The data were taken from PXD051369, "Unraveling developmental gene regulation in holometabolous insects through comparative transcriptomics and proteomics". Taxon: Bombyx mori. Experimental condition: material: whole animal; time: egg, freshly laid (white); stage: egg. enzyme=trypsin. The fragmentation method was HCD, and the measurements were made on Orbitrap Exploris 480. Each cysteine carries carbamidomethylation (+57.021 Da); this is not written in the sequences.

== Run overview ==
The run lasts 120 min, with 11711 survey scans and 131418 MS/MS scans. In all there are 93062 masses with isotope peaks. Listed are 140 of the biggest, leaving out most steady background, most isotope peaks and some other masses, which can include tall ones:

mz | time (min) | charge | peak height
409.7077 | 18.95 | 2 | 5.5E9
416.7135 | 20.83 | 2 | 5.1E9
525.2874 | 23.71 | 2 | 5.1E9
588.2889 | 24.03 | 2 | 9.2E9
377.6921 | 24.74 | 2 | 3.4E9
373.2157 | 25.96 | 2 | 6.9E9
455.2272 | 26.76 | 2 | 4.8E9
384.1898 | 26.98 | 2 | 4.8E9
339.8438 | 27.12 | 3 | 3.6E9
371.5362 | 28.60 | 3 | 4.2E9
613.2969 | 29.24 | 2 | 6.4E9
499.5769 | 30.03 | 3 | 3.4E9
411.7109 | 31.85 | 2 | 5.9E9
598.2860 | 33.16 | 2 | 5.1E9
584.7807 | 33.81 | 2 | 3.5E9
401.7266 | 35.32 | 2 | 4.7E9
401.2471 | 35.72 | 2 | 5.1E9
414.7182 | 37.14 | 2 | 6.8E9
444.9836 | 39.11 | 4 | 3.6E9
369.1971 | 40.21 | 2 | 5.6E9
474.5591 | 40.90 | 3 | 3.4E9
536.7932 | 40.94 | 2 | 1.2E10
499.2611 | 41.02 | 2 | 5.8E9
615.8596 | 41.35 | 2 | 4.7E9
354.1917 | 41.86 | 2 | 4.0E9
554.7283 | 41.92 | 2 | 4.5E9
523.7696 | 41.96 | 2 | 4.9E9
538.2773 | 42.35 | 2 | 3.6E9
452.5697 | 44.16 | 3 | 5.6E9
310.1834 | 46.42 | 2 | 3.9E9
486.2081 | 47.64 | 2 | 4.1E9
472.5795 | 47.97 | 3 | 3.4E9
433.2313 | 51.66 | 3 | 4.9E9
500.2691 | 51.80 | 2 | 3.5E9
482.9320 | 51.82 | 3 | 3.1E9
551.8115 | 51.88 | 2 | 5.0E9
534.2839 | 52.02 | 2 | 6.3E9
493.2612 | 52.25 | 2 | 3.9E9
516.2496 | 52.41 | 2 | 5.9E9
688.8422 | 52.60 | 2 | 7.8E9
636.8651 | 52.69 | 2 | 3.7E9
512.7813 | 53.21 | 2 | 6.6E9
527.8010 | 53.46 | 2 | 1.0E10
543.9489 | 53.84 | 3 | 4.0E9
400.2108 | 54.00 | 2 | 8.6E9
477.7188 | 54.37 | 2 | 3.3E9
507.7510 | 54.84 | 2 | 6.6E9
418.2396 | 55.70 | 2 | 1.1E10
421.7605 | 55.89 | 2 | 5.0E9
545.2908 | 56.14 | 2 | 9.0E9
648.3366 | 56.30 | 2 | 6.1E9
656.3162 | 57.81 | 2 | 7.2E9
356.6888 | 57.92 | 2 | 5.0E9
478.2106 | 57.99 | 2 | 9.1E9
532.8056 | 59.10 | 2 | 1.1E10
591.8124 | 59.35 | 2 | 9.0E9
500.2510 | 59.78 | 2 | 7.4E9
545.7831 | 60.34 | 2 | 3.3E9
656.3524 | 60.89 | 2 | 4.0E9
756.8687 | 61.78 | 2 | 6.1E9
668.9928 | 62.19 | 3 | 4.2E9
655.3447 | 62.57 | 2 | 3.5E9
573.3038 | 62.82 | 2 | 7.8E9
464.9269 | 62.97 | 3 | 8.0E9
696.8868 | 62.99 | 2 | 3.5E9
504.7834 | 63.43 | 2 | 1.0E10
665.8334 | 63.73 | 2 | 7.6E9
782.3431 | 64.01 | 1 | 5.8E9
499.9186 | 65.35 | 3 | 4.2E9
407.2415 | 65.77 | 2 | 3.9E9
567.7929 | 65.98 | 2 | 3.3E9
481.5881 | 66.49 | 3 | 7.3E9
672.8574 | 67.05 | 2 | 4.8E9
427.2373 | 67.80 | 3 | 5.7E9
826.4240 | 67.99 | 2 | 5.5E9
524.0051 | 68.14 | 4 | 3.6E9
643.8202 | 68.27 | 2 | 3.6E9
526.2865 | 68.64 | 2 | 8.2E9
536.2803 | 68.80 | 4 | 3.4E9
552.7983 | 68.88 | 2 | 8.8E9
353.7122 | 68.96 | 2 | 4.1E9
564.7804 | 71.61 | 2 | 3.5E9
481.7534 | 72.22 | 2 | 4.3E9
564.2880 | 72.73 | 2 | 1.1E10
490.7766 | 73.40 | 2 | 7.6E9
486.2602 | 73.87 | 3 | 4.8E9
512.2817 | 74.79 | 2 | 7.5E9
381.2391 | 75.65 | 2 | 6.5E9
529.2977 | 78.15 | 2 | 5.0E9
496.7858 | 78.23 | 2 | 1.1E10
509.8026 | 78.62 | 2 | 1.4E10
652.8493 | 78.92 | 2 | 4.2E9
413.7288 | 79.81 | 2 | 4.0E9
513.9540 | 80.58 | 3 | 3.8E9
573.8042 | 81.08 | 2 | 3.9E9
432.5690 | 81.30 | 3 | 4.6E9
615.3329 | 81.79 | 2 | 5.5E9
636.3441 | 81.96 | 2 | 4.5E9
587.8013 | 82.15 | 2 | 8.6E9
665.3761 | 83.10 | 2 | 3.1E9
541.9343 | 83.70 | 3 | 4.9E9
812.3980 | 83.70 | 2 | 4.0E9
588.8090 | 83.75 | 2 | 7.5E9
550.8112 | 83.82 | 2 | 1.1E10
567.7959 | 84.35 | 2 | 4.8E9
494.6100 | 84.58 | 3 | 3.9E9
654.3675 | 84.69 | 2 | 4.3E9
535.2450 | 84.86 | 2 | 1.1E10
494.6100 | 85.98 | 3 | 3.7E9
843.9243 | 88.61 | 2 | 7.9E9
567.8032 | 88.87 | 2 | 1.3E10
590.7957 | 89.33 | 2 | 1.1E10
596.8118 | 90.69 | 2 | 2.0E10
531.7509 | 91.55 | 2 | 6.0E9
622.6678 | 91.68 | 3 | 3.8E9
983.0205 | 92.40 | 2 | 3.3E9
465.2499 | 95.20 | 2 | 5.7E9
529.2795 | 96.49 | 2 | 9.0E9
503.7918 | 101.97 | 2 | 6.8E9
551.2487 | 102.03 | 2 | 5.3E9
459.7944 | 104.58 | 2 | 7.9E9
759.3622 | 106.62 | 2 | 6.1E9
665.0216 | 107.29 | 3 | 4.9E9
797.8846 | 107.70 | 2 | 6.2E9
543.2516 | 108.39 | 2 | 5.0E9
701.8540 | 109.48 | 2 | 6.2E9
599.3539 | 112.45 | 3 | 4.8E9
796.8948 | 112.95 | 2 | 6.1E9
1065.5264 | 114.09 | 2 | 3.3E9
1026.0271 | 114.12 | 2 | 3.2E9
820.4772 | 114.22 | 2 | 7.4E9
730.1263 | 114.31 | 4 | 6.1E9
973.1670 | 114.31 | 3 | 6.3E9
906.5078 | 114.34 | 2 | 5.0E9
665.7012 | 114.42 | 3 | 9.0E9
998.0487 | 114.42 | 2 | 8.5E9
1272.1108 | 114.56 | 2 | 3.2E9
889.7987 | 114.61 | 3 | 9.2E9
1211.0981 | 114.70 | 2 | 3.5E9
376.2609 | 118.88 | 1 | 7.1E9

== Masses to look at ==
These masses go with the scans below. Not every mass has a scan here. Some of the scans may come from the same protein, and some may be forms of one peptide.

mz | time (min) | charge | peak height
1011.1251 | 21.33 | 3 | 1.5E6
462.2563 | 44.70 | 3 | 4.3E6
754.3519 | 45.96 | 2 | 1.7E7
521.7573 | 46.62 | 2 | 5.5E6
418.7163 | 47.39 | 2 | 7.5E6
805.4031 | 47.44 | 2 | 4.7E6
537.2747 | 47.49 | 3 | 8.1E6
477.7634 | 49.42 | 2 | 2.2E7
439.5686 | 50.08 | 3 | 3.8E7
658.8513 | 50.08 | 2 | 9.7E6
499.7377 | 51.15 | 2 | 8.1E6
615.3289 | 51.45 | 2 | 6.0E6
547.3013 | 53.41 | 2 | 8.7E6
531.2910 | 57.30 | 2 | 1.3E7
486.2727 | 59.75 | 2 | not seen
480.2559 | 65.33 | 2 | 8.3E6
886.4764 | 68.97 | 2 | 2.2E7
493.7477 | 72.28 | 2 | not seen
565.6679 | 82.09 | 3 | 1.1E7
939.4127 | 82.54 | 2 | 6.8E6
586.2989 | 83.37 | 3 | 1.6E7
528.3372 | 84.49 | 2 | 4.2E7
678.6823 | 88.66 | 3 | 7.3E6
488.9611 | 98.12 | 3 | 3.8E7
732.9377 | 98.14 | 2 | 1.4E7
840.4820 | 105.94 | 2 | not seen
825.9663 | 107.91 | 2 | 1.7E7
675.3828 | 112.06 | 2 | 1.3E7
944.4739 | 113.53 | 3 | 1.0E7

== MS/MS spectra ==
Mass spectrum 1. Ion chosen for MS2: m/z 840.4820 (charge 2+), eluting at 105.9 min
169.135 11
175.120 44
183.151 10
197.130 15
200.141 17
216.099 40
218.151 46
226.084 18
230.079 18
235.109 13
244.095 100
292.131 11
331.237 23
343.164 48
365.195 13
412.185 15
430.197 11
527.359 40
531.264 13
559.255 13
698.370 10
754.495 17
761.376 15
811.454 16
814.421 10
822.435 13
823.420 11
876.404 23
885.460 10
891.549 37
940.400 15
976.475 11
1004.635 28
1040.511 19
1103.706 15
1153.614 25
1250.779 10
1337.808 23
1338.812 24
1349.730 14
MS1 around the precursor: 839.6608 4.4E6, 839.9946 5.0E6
Ions assigned: internal PV-CO 169.135 | internal PV 197.130 | y2-H2O 200.141 | a2 216.099 | y2 218.151 | b2-H2O 226.084 | internal SF 235.109 | b2 244.095 | y3 331.237 | b3 343.164 | internal IHN 365.195 | b4-H2O 412.185 | b4 430.197 | y5 527.359 | b5-H2O 559.255 | y7 754.495 | y8 891.549 | y9 1004.635 | b9 1040.511 | y10 1103.706 | b10 1153.614 | y11 1250.779 | y12 1337.808 | y12 iso1 1338.812 | b12 1349.730
Best match: NEVSFVIHNLPVIAK
Estimated probability: 0.99

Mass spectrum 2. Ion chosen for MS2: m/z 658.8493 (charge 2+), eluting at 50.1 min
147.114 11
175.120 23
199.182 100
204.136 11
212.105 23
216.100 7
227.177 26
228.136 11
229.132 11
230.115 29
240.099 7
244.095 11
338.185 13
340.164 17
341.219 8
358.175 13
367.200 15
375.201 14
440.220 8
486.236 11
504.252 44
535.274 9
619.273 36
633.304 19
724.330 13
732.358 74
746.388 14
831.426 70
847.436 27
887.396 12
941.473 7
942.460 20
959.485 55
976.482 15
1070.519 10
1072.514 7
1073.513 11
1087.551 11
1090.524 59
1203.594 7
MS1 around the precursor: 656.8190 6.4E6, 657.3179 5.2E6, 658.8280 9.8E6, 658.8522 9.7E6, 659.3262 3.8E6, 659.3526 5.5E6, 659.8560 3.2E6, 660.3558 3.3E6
Ions assigned: y1 147.114 | a2 199.182 | y2 204.136 | internal NE-CO 216.100 | b2 227.177 | internal IN 228.136 | internal NE 244.095 | b3 341.219 | y3 367.200 | y5 633.304 | y6 746.388 | y7 847.436 | y8 976.482 | y9-H2O 1072.514 | y9 1090.524
Best match: IINETIEHYGK
Estimated probability: 0.99
Another precursor seems to contribute: GATQQVIDEAER, charge 2, m/z 658.83; its peaks: y1 175.120 | b3 230.115 | b4 358.175 | y3 375.201 | b5 486.236 | y5 619.273 | y6 732.358 | y7 831.426 | b9 942.460 | y8 959.485 | y9 1087.551

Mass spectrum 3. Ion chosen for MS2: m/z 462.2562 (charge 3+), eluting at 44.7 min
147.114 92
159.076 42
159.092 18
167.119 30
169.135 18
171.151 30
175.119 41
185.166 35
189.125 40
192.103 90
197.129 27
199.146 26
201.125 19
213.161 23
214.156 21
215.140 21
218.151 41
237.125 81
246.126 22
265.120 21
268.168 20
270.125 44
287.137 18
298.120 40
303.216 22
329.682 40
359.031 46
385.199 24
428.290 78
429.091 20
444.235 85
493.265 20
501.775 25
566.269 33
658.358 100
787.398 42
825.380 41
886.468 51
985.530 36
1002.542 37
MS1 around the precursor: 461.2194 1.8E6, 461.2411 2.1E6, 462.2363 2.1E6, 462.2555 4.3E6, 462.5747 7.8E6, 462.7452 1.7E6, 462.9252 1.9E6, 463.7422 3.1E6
Ions assigned: b2 159.076 | y1 175.119 | b3 287.137 | y2 303.216 | y5++ 329.682 | y6-H2O++ 385.199 | y8++ 493.265 | y5 658.358 | y6 787.398 | y7 886.468 | y8 985.530
Best match: SAQIVVEPEEKR
Estimated probability: 0.99

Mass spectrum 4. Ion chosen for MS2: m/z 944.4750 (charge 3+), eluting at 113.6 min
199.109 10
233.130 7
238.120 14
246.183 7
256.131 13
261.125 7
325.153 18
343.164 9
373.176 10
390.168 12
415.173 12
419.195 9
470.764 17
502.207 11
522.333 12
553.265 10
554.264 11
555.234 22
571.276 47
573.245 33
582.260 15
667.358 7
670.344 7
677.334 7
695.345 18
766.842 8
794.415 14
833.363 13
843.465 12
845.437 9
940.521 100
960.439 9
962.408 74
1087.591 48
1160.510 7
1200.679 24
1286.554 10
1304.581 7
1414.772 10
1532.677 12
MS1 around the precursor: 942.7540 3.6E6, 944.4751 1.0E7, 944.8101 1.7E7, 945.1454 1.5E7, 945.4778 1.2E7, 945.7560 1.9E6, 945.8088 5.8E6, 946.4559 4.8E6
Ions assigned: internal PT 199.109 | internal PY-CO 233.130 | internal SAP-H2O 238.120 | y2 246.183 | internal SAP 256.131 | internal PY 261.125 | internal PTGS 343.164 | internal GSLD 373.176 | internal PYE 390.168 | b3 415.173 | internal SAPY 419.195 | y8++ 470.764 | b4 502.207 | y4 522.333 | b5-H2O 555.234 | internal PTGSLD 571.276 | b5 573.245 | internal PGTYY 582.260 | internal PGTYYL 695.345 | b14++ 766.842 | b7 833.363 | y7 843.465 | y8 940.521 | b8 962.408 | y9 1087.591 | b10 1160.510 | y10 1200.679 | b12-H2O 1286.554 | y12 1414.772 | b14 1532.677
Best match: NYHSAPYEPTGSLDVLFPGTYYLVK
Estimated probability: 0.99

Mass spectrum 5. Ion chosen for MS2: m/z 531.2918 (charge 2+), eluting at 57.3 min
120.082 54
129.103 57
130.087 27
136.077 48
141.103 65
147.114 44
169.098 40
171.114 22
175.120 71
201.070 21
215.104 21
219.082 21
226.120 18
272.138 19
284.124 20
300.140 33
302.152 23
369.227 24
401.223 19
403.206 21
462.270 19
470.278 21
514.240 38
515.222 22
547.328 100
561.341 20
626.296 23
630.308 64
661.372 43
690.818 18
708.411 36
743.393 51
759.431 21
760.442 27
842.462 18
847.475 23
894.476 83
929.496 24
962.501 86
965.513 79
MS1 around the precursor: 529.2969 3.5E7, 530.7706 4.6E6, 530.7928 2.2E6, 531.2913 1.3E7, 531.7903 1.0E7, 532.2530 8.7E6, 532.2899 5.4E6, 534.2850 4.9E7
Ions assigned: imm. F 120.082 | y1-H2O 129.103 | y1-NH3 130.087 | y1 147.114 | b2 215.104 | b3-H2O 284.124 | internal PGF 302.152 | internal PGFV 401.223 | y5 547.328 | y6 661.372 | y7 760.442 | y8 847.475 | y9 962.501
Best match: VN(deam)SVNPGFVK
Estimated probability: 0.90

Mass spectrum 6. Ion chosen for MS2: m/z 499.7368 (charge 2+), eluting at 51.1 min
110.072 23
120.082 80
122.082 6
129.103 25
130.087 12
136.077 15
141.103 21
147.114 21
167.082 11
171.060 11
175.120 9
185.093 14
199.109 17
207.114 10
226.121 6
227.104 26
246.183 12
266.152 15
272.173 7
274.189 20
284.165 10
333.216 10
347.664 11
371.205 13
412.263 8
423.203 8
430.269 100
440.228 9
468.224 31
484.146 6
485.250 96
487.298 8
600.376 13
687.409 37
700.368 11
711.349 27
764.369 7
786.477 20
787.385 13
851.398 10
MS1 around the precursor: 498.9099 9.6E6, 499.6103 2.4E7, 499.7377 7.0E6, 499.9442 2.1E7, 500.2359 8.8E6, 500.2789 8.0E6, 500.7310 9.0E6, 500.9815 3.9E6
Ions assigned: imm. F 120.082 | y1 175.120 | a2 207.114 | y2 274.189 | y3-H2O 371.205 | y6 764.369 | y7 851.398
Best match: FSDIM(ox)DVR
Estimated probability: 0.99

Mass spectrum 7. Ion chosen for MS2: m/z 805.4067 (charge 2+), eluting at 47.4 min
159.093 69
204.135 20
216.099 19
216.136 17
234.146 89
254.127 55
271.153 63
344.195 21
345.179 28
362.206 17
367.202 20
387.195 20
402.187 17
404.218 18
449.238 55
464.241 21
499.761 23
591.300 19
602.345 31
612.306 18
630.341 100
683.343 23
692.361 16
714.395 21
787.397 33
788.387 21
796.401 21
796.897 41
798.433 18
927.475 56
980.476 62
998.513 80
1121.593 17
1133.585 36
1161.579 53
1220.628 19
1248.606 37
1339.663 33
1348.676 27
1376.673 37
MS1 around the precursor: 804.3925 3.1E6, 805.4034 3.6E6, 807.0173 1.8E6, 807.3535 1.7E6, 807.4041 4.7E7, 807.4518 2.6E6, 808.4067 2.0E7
Ions assigned: internal SQ 216.099 | y2-H2O 216.136 | y2 234.146 | b2-NH3 254.127 | b2 271.153 | y3-H2O 344.195 | y3-NH3 345.179 | y3 362.206 | y4 449.238 | b8++ 464.241 | b9++ 499.761 | a5 602.345 | y5 612.306 | b5 630.341 | y6 683.343 | parent-H2O++ 796.401 | parent-NH3++ 796.897 | b7 798.433 | b8 927.475 | y9 980.476 | b9 998.513 | a10 1133.585 | b10 1161.579 | b11 1248.606 | y12 1339.663 | a12 1348.676 | b12 1376.673
Best match: NRPYVPAEAYSQSK
Estimated probability: 0.99

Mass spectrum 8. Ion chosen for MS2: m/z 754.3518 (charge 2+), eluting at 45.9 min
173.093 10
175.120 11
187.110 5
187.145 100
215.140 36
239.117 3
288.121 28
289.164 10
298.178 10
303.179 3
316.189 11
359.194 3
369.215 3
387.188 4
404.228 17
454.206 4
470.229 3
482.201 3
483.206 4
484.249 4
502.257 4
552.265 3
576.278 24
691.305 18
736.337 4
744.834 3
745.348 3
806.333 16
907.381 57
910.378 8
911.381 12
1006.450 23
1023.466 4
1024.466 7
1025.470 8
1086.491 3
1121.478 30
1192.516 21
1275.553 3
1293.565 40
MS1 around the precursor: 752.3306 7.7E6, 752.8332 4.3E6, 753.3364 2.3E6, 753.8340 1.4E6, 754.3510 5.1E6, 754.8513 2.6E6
Ions assigned: internal TA 173.093 | y1 175.120 | a2 187.145 | b2 215.140 | internal TAD 288.121 | b3-H2O 298.178 | y2 303.179 | b3 316.189 | b4-H2O 369.215 | internal TADV 387.188 | y3 404.228 | b5-H2O 484.249 | b5 502.257 | y5 576.278 | y6 691.305 | parent-H2O++ 745.348 | y7 806.333 | y8 907.381 | y9 1006.450 | y10 1121.478 | y11 1192.516 | y12-H2O 1275.553 | y12 1293.565
Best match: TITADVTDDGDTQR
Estimated probability: 0.99

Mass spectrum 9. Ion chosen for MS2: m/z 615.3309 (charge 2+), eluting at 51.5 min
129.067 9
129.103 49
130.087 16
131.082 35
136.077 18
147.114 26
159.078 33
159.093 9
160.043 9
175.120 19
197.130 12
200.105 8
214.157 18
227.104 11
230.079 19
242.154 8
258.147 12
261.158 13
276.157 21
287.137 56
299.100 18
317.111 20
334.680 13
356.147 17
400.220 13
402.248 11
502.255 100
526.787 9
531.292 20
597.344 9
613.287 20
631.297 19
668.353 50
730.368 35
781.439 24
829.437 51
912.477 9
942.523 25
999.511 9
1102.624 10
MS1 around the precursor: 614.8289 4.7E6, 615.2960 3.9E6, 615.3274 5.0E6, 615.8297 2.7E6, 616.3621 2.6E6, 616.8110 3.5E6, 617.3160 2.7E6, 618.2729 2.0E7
Ions assigned: y1-H2O 129.103 | y1-NH3 130.087 | a2 131.082 | y1 147.114 | b2 159.078 | internal AQ 200.105 | internal EP 227.104 | y2-H2O 258.147 | y2 276.157 | b3 287.137 | internal EPE 356.147 | b4 400.220 | y4 502.255 | y9-H2O++ 526.787 | y5-H2O 613.287 | y5 631.297 | y6 730.368 | y7 829.437 | y8 942.523
Best match: SAQIVVEPEEK as its M+1 isotope
Estimated probability: 0.99

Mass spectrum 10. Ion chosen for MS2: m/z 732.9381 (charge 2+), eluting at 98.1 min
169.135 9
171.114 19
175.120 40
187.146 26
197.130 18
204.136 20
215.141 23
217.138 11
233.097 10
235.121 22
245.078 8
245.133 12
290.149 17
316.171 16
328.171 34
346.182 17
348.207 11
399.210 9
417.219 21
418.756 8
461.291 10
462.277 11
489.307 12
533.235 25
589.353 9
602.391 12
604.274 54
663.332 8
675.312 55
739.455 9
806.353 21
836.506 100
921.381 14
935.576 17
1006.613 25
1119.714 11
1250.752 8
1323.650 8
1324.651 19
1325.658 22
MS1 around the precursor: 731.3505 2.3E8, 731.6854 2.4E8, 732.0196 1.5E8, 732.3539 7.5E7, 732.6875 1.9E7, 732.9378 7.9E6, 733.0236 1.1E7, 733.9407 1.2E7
Ions assigned: a2 187.146 | b2-H2O 197.130 | b2 215.141 | internal MLA 316.171 | b3-H2O 328.171 | b3 346.182 | internal PHL 348.207 | internal TMLA 417.219 | y7++ 418.756 | internal PHLI 461.291 | y4 489.307 | internal PHLIQ 589.353 | y5 602.391 | y6 739.455 | y7 836.506 | y8 935.576 | y9 1006.613
Best match: LTMLAVPHLIQTK
Estimated probability: 0.99

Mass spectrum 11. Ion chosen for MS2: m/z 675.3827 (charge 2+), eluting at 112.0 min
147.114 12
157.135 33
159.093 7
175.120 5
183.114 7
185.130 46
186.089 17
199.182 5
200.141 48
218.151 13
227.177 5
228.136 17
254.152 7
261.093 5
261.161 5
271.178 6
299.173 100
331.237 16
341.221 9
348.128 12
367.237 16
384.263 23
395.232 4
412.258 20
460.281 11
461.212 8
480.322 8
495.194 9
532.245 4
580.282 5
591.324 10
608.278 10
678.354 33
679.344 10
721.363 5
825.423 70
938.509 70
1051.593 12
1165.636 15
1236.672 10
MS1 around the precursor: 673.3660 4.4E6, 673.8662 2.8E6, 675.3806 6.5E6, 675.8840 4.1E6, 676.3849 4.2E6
Ions assigned: y1 147.114 | a2 157.135 | b2 185.130 | internal AN 186.089 | internal IL-CO 199.182 | y2-H2O 200.141 | y2 218.151 | internal IL 227.177 | internal NI 228.136 | internal ME 261.093 | internal LF 261.161 | a3 271.178 | b3 299.173 | y3 331.237 | internal NIL 341.221 | internal SME 348.128 | a4 384.263 | b4-NH3 395.232 | b4 412.258 | y4 460.281 | internal SMEL 461.212 | internal FSME 495.194 | y5 591.324 | y6 678.354 | y7 825.423 | y8 938.509 | y9 1051.593 | y10 1165.636 | y11 1236.672
Best match: IANILFSMELAK
Estimated probability: 0.99

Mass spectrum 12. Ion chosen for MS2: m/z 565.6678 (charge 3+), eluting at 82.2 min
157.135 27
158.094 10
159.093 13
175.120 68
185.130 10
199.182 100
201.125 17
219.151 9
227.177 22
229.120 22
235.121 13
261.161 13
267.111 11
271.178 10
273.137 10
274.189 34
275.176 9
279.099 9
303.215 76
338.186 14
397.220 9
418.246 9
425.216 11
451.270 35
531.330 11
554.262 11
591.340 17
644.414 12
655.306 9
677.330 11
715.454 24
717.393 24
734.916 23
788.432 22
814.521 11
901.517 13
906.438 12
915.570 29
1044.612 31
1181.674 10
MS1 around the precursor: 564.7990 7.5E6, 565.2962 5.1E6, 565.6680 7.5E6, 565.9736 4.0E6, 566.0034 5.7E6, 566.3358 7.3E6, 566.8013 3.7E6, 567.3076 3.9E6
Ions assigned: internal AL-CO 157.135 | y1-NH3 158.094 | y1 175.120 | internal AL 185.130 | a2 199.182 | internal IS 201.125 | b2 227.177 | internal LD 229.120 | internal HE 267.111 | y2 303.215 | internal SLH 338.186 | y3 418.246 | internal SSLH 425.216 | y4 531.330 | y10++ 591.340 | y5 644.414 | y6 715.454 | y13++ 734.916 | y7 814.521 | y8 915.570 | y9 1044.612 | y10 1181.674
Best match: LISSLHETVALLDKR
Estimated probability: 0.99

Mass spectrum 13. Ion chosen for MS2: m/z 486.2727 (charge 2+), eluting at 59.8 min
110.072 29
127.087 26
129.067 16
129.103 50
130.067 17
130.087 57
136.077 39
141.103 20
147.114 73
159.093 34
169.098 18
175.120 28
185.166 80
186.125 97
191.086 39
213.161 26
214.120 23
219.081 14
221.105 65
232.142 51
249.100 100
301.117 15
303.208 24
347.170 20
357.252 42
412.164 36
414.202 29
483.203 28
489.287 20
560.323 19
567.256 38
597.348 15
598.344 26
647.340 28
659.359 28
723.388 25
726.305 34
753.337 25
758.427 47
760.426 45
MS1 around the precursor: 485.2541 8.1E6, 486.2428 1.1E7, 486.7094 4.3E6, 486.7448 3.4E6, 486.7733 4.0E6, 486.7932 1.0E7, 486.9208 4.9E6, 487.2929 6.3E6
Ions assigned: y1-H2O 129.103 | y1-NH3 130.087 | y1 147.114 | a2 186.125 | b2 214.120 | y3 357.252 | y6 659.359 | y7 758.427
Best match: NVVGNMPLK
Estimated probability: 0.98

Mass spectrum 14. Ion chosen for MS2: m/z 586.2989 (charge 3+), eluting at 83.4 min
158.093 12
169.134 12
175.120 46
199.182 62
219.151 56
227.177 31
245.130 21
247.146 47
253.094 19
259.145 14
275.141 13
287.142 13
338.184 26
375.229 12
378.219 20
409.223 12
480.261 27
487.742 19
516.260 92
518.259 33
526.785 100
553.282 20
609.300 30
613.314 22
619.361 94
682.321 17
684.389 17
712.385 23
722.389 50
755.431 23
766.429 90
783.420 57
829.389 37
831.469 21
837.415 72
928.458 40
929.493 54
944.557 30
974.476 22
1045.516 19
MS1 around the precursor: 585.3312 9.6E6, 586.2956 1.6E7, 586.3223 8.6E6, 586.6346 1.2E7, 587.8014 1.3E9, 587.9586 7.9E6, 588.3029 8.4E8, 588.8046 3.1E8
Ions assigned: y1-NH3 158.093 | y1 175.120 | y3 409.223 | y4 480.261 | y8++ 487.742 | b4 516.260 | b9++ 518.259 | y5 609.300 | b5 613.314 | a6 684.389 | b6 712.385 | y6 722.389 | a7 755.431 | b7 783.420 | y7 837.415 | y8 974.476 | y9 1045.516
Best match: RPFDPVAHDLEASFR
Estimated probability: 0.99

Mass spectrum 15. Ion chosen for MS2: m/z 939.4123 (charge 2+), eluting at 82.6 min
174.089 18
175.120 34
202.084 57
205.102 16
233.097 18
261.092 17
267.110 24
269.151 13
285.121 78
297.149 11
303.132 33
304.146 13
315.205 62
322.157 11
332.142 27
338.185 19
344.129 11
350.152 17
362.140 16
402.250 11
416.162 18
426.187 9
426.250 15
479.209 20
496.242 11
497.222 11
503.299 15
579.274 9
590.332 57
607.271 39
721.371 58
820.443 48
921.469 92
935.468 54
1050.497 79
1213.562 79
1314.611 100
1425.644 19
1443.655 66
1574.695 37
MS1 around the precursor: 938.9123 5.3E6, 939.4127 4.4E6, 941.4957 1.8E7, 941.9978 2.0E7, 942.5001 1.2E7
Ions assigned: a2 174.089 | y1 175.120 | b2 202.084 | internal TM-CO 205.102 | internal TM 233.097 | internal ME 261.092 | b3-H2O 285.121 | b3 303.132 | internal TME-H2O 344.129 | internal TME 362.140 | y3 402.250 | b4-H2O 416.162 | y4 503.299 | y5 590.332 | y6 721.371 | y7 820.443 | y8 935.468 | y9 1050.497 | y10 1213.562 | y11 1314.611 | y12-H2O 1425.644 | y12 1443.655 | y13 1574.695
Best match: NSTMETYDDVMSTNLR as its M+1 isotope
Estimated probability: 0.99

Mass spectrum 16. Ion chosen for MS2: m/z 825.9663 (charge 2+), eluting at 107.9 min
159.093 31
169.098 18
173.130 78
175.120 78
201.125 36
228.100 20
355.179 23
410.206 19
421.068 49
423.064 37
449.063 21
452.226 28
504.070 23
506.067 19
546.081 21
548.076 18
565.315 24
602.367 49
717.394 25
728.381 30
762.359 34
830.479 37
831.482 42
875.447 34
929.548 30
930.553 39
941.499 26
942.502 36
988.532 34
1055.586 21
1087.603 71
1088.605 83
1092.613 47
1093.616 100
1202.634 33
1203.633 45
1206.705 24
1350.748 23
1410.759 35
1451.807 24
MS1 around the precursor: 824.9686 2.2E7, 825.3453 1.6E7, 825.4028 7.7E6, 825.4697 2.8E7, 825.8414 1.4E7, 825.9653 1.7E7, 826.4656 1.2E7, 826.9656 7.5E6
Ions assigned: a2 173.130 | y1 175.120 | b2 201.125 | y6 602.367 | y7 717.394 | y8 830.479 | y9 929.548 | y10 1092.613
Best match: SITGSIYVIDGGSLLR
Estimated probability: 0.90

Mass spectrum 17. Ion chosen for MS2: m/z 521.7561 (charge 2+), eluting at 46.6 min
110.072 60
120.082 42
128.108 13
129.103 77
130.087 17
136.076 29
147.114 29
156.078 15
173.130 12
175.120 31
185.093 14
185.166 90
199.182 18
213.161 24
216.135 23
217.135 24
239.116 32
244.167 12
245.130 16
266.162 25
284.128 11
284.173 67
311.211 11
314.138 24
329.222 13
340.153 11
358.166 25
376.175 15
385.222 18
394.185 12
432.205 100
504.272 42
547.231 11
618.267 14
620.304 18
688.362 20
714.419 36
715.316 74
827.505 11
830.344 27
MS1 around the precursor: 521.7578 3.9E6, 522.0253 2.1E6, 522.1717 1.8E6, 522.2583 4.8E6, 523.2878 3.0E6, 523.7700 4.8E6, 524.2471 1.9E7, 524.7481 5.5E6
Ions assigned: y1 175.120 | a2 185.166 | b2 213.161 | internal DPA 284.128 | y6++ 358.166 | y3 432.205 | y4 547.231 | y5 618.267 | y6 715.316 | y7 830.344
Best match: LVDPADPCR
Estimated probability: 0.99

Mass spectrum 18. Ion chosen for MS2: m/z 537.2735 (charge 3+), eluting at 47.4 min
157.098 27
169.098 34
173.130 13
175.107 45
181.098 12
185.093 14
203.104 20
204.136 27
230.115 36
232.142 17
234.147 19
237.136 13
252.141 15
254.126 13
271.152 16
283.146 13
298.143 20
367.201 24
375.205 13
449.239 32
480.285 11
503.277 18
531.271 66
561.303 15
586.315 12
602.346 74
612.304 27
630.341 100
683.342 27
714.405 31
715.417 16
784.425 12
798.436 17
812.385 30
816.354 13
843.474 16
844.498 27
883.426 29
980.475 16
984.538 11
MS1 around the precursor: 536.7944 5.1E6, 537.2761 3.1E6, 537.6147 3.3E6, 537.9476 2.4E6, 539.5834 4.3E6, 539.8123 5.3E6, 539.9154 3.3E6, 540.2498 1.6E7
The same neutral mass as scan 7, at another charge and at about the same time. The peaks in common include scan 7's b2, b5, b7, y2, y4, y5, y6 and y9.
Ions assigned: internal PA 169.098 | y2 234.147 | b2-NH3 254.126 | b2 271.152 | y5-NH3++ 298.143 | y4 449.239 | a4 503.277 | b4 531.271 | a5 602.346 | y5 612.304 | b5 630.341 | y6 683.342 | b7 798.436 | y7 812.385 | y8 883.426 | y9 980.475
Best match: NRPYVPAEAYSQSK
Estimated probability: 0.99

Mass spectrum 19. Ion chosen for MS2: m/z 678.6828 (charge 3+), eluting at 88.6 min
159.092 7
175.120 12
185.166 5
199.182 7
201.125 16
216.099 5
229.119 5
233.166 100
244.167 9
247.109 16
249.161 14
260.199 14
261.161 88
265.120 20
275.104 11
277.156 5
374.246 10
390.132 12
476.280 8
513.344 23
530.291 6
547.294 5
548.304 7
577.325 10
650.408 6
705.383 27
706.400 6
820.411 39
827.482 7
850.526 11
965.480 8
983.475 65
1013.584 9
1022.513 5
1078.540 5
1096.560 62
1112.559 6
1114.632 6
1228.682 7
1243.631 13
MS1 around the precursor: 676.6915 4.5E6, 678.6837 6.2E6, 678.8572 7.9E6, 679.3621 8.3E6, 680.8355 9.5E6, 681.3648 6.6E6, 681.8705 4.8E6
Ions assigned: y2 260.199 | a2 265.120 | b2-H2O 275.104 | b3-H2O 390.132 | y5 513.344 | y6 650.408 | y8 850.526 | y9 1013.584 | y10 1114.632 | y11 1228.682
Best match: EYDIEGVNTYSLHPGVIK
Estimated probability: 0.90

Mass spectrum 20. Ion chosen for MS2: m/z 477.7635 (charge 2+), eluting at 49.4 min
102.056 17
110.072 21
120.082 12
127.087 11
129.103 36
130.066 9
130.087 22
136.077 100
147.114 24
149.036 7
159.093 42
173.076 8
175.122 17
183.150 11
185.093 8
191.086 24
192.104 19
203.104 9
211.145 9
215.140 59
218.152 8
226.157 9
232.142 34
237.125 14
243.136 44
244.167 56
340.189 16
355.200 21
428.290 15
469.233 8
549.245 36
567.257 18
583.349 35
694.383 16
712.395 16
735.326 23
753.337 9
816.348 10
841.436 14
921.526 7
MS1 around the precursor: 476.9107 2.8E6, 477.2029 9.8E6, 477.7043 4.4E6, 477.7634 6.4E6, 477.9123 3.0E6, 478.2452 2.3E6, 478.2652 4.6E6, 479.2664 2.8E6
Ions assigned: imm. E 102.056 | y1-H2O 129.103 | y1-NH3 130.087 | y1 147.114 | a2 215.140 | y2-H2O 226.157 | b2 243.136 | y2 244.167 | internal EPI 340.189 | y3-H2O 355.200 | b4 469.233 | y5 583.349 | y6-H2O 694.383 | y6 712.395 | y7 841.436
Best match: LEEPIEPK
Estimated probability: 0.99

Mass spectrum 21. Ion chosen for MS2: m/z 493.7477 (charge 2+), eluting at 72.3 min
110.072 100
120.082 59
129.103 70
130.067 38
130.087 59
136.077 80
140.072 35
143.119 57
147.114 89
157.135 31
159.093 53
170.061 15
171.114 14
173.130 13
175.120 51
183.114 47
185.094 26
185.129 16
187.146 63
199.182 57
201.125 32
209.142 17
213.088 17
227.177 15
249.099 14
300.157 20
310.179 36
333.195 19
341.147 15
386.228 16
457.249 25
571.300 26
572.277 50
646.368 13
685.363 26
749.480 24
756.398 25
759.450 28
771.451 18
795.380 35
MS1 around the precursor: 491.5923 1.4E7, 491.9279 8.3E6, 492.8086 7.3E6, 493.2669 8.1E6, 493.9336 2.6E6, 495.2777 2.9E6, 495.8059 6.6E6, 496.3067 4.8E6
Ions assigned: imm. F 120.082 | y1-H2O 129.103 | y1-NH3 130.087 | imm. Y 136.077 | y1 147.114 | b2-H2O 213.088 | internal ALD 300.157 | y2 310.179 | y3 457.249 | y4 572.277 | y5 685.363 | y6 756.398
Best match: ETALDFYK
Estimated probability: 0.99

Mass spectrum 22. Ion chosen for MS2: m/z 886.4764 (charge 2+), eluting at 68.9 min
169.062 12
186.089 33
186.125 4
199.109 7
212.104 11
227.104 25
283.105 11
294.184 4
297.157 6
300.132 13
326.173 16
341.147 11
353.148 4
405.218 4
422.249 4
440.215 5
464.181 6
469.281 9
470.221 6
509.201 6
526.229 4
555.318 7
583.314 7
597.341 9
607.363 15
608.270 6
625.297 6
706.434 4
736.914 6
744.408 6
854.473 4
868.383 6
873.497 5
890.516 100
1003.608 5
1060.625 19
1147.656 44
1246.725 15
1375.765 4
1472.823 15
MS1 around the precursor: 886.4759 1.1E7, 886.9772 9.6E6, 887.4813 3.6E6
Ions assigned: none made
Best match: no peptide assigned

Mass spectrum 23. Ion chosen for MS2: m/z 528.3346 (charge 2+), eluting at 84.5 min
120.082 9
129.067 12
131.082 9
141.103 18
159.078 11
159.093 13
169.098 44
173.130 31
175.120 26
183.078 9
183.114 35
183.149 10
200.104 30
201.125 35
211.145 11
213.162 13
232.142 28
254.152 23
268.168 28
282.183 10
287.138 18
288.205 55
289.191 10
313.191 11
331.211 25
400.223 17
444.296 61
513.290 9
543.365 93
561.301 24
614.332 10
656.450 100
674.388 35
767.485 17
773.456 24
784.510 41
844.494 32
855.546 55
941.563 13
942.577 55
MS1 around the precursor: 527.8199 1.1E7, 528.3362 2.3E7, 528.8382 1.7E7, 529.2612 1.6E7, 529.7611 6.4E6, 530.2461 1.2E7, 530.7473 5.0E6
Ions assigned: internal SA-CO 131.082 | internal SA 159.078 | a2 173.130 | y1 175.120 | b2-H2O 183.114 | internal AQ 200.104 | b2 201.125 | internal LV 213.162 | y2 232.142 | b3-H2O 254.152 | internal SAQ 287.138 | internal AQL 313.191 | y3 331.211 | b4 400.223 | y4 444.296 | y5 543.365 | y6 656.450 | y7-NH3 767.485 | y7 784.510 | y8 855.546 | y9 942.577
Best match: LSAQLVLVGR
Estimated probability: 0.99

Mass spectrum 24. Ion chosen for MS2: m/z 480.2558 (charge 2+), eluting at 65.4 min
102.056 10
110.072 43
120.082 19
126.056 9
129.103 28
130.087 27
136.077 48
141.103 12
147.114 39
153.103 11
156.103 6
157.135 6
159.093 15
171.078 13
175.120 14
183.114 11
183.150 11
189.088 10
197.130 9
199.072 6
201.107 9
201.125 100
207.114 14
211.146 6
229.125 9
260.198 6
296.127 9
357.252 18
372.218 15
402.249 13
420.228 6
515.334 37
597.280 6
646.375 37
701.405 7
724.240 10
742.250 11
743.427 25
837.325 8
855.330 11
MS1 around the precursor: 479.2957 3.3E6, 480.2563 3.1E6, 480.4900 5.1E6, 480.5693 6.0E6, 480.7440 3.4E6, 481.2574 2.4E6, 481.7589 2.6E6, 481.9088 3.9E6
Ions assigned: a1 102.056 | y1 175.120 | a2 189.088 | b2-H2O 199.072 | b3-H2O 296.127 | y6++ 372.218 | y3 402.249 | y4 515.334 | y5 646.375 | y6 743.427
Best match: ESPMLNLR
Estimated probability: 0.95

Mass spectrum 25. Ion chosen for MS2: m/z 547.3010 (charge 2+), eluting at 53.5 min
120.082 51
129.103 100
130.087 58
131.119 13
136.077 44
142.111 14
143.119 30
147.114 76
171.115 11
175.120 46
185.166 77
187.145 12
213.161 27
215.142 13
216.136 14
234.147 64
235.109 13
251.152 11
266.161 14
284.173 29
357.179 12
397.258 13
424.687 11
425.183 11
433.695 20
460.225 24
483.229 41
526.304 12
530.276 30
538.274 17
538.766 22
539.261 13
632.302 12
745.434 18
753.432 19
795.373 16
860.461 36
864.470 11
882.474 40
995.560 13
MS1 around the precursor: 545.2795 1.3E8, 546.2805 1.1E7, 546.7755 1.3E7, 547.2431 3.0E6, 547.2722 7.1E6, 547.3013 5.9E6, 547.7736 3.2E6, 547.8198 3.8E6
Ions assigned: none made
Best match: no confident match

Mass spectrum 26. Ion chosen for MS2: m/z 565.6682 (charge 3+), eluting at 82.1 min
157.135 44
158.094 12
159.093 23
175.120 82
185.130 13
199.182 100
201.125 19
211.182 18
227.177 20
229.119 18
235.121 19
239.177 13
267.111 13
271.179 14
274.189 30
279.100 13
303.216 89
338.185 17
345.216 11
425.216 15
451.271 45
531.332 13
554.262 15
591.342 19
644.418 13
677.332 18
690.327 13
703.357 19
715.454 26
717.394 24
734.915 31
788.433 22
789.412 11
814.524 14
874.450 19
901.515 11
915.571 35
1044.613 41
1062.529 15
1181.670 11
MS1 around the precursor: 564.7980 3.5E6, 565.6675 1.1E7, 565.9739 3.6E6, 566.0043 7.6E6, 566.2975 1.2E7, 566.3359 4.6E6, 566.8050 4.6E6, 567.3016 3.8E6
Same precursor as scan 12 and at about the same time. The peaks in common include that scan's y5, y6, y7, y8, y9, y10, y10++ and y13++.
Ions assigned: internal AL-CO 157.135 | y1-NH3 158.094 | y1 175.120 | internal AL 185.130 | a2 199.182 | internal IS 201.125 | b2 227.177 | internal LD 229.119 | internal HE 267.111 | y2 303.216 | internal SLH 338.185 | internal SSLH 425.216 | y4 531.332 | y10++ 591.342 | y5 644.418 | y6 715.454 | y13++ 734.915 | y7 814.524 | y8 915.571 | y9 1044.613 | y10 1181.670
Best match: LISSLHETVALLDKR
Estimated probability: 0.99

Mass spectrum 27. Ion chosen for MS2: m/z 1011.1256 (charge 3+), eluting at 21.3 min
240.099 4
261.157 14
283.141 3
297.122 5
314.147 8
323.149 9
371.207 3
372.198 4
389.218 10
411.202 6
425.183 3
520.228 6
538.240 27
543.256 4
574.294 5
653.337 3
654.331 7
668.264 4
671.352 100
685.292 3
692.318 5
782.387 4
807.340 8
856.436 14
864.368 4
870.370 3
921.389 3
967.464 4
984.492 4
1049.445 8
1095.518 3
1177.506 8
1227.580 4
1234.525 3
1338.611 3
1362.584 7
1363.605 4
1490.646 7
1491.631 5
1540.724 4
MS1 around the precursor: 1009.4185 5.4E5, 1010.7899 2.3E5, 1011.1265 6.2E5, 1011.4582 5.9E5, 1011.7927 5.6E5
Ions assigned: none made
Best match: unknown

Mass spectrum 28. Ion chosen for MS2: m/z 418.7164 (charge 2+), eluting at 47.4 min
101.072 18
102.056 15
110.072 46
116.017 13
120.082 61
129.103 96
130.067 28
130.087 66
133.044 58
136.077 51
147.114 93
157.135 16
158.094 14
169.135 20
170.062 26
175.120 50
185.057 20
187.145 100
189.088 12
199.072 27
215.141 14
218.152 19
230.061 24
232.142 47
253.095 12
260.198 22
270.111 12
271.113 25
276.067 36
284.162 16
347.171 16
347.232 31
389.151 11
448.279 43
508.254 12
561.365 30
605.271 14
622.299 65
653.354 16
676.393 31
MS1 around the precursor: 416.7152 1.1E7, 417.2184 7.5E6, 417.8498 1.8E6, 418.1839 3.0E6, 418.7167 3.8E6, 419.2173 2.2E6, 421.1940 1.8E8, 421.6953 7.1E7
Ions assigned: y1-H2O 129.103 | y1-NH3 130.087 | a1 133.044 | y1 147.114 | y2 260.198 | b2 276.067 | y3 347.232 | b3 389.151 | y4 448.279 | y5 561.365 | y6 676.393
Best match: CDLTSLK
Estimated probability: 0.99

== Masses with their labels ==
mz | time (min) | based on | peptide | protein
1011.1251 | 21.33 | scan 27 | not assigned | -
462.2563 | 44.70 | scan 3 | SAQIVVEPEEKR | VWFC domain-containing protein (A0A8R2AMC1)
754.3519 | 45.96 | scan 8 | TITADVTDDGDTQR | Ketoreductase domain-containing protein (A0A8R1WN93)
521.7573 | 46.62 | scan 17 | LVDPADPCR | VWFC domain-containing protein (A0A8R2AMC1)
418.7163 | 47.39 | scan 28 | CDLTSLK | Restnol dehydrogenase (A0A8R2DNS9)
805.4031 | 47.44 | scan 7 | NRPYVPAEAYSQSK | Restnol dehydrogenase (A0A8R2DNS9)
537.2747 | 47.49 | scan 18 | NRPYVPAEAYSQSK | Restnol dehydrogenase (A0A8R2DNS9)
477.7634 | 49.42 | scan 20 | LEEPIEPK | VWFC domain-containing protein (A0A8R2AMC1)
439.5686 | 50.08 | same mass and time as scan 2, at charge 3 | IINETIEHYGK | Ketoreductase domain-containing protein (A0A8R1WN93)
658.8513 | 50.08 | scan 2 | IINETIEHYGK | Ketoreductase domain-containing protein (A0A8R1WN93)
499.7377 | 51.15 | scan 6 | FSDIM(ox)DVR | Hydroxymethylglutaryl-CoA synthase (A5A798)
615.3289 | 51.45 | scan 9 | SAQIVVEPEEK as its M+1 isotope | VWFC domain-containing protein (A0A8R2AMC1)
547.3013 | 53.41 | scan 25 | not assigned | -
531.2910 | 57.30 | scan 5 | VN(deam)SVNPGFVK | Ketoreductase domain-containing protein (A0A8R1WN93)
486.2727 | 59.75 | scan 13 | NVVGNMPLK | Ketoreductase domain-containing protein (A0A8R1WN93)
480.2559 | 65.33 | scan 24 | ESPMLNLR | VWFC domain-containing protein (A0A8R2AMC1)
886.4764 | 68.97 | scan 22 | not assigned | -
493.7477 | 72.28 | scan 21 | ETALDFYK | Restnol dehydrogenase (A0A8R2DNS9)
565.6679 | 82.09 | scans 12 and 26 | LISSLHETVALLDKR | Hydroxymethylglutaryl-CoA synthase (A5A798)
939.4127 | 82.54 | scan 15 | NSTMETYDDVMSTNLR as its M+1 isotope | Ketoreductase domain-containing protein (A0A8R1WN93)
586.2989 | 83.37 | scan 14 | RPFDPVAHDLEASFR | sps1
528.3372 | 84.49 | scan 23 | LSAQLVLVGR | Ketoreductase domain-containing protein (A0A8R1WN93)
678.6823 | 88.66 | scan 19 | EYDIEGVNTYSLHPGVIK | Restnol dehydrogenase (A0A8R2DNS9)
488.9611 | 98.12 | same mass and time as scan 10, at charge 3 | LTMLAVPHLIQTK | Ketoreductase domain-containing protein (A0A8R1WN93)
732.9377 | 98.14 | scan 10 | LTMLAVPHLIQTK | Ketoreductase domain-containing protein (A0A8R1WN93)
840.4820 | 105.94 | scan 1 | NEVSFVIHNLPVIAK | sps1
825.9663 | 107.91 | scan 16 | SITGSIYVIDGGSLLR | Ketoreductase domain-containing protein (A0A8R1WN93)
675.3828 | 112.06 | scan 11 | IANILFSMELAK | Restnol dehydrogenase (A0A8R2DNS9)
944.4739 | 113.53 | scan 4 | NYHSAPYEPTGSLDVLFPGTYYLVK | Hydroxymethylglutaryl-CoA synthase (A5A798)

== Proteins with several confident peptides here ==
- Scans 1 and 14: 2 peptides of Selenophosphate synthetase (sps1, Q3HR35). These scans cover residues 30-44 and 310-324 of its 402 residues.
- Scans 2, 5, 8, 10, 13, 15, 16 and 23: 8 peptides of Ketoreductase domain-containing protein (101736202, A0A8R1WN93). These scans cover residues 28-37, 59-83, 101-116, 121-133, 179-188, 208-216 and 238-253 of its 253 residues.
- Scans 3, 9, 17, 20 and 24: 5 peptides of VWFC domain-containing protein (A0A8R2AMC1). These scans cover residues 123-131, 391-398, 434-441 and 644-655 of its 856 residues.
- Scans 4, 6, 12 and 26: 3 peptides of Hydroxymethylglutaryl-CoA synthase (HMG-S_Bm, A5A798). These scans cover residues 387-401, 409-416 and 419-443 of its 456 residues.
- Scans 7, 11, 18, 19, 21 and 28: 5 peptides of Restnol dehydrogenase (A0A8R2DNS9). These scans cover residues 42-49, 89-95, 184-209 and 213-230 of its 332 residues.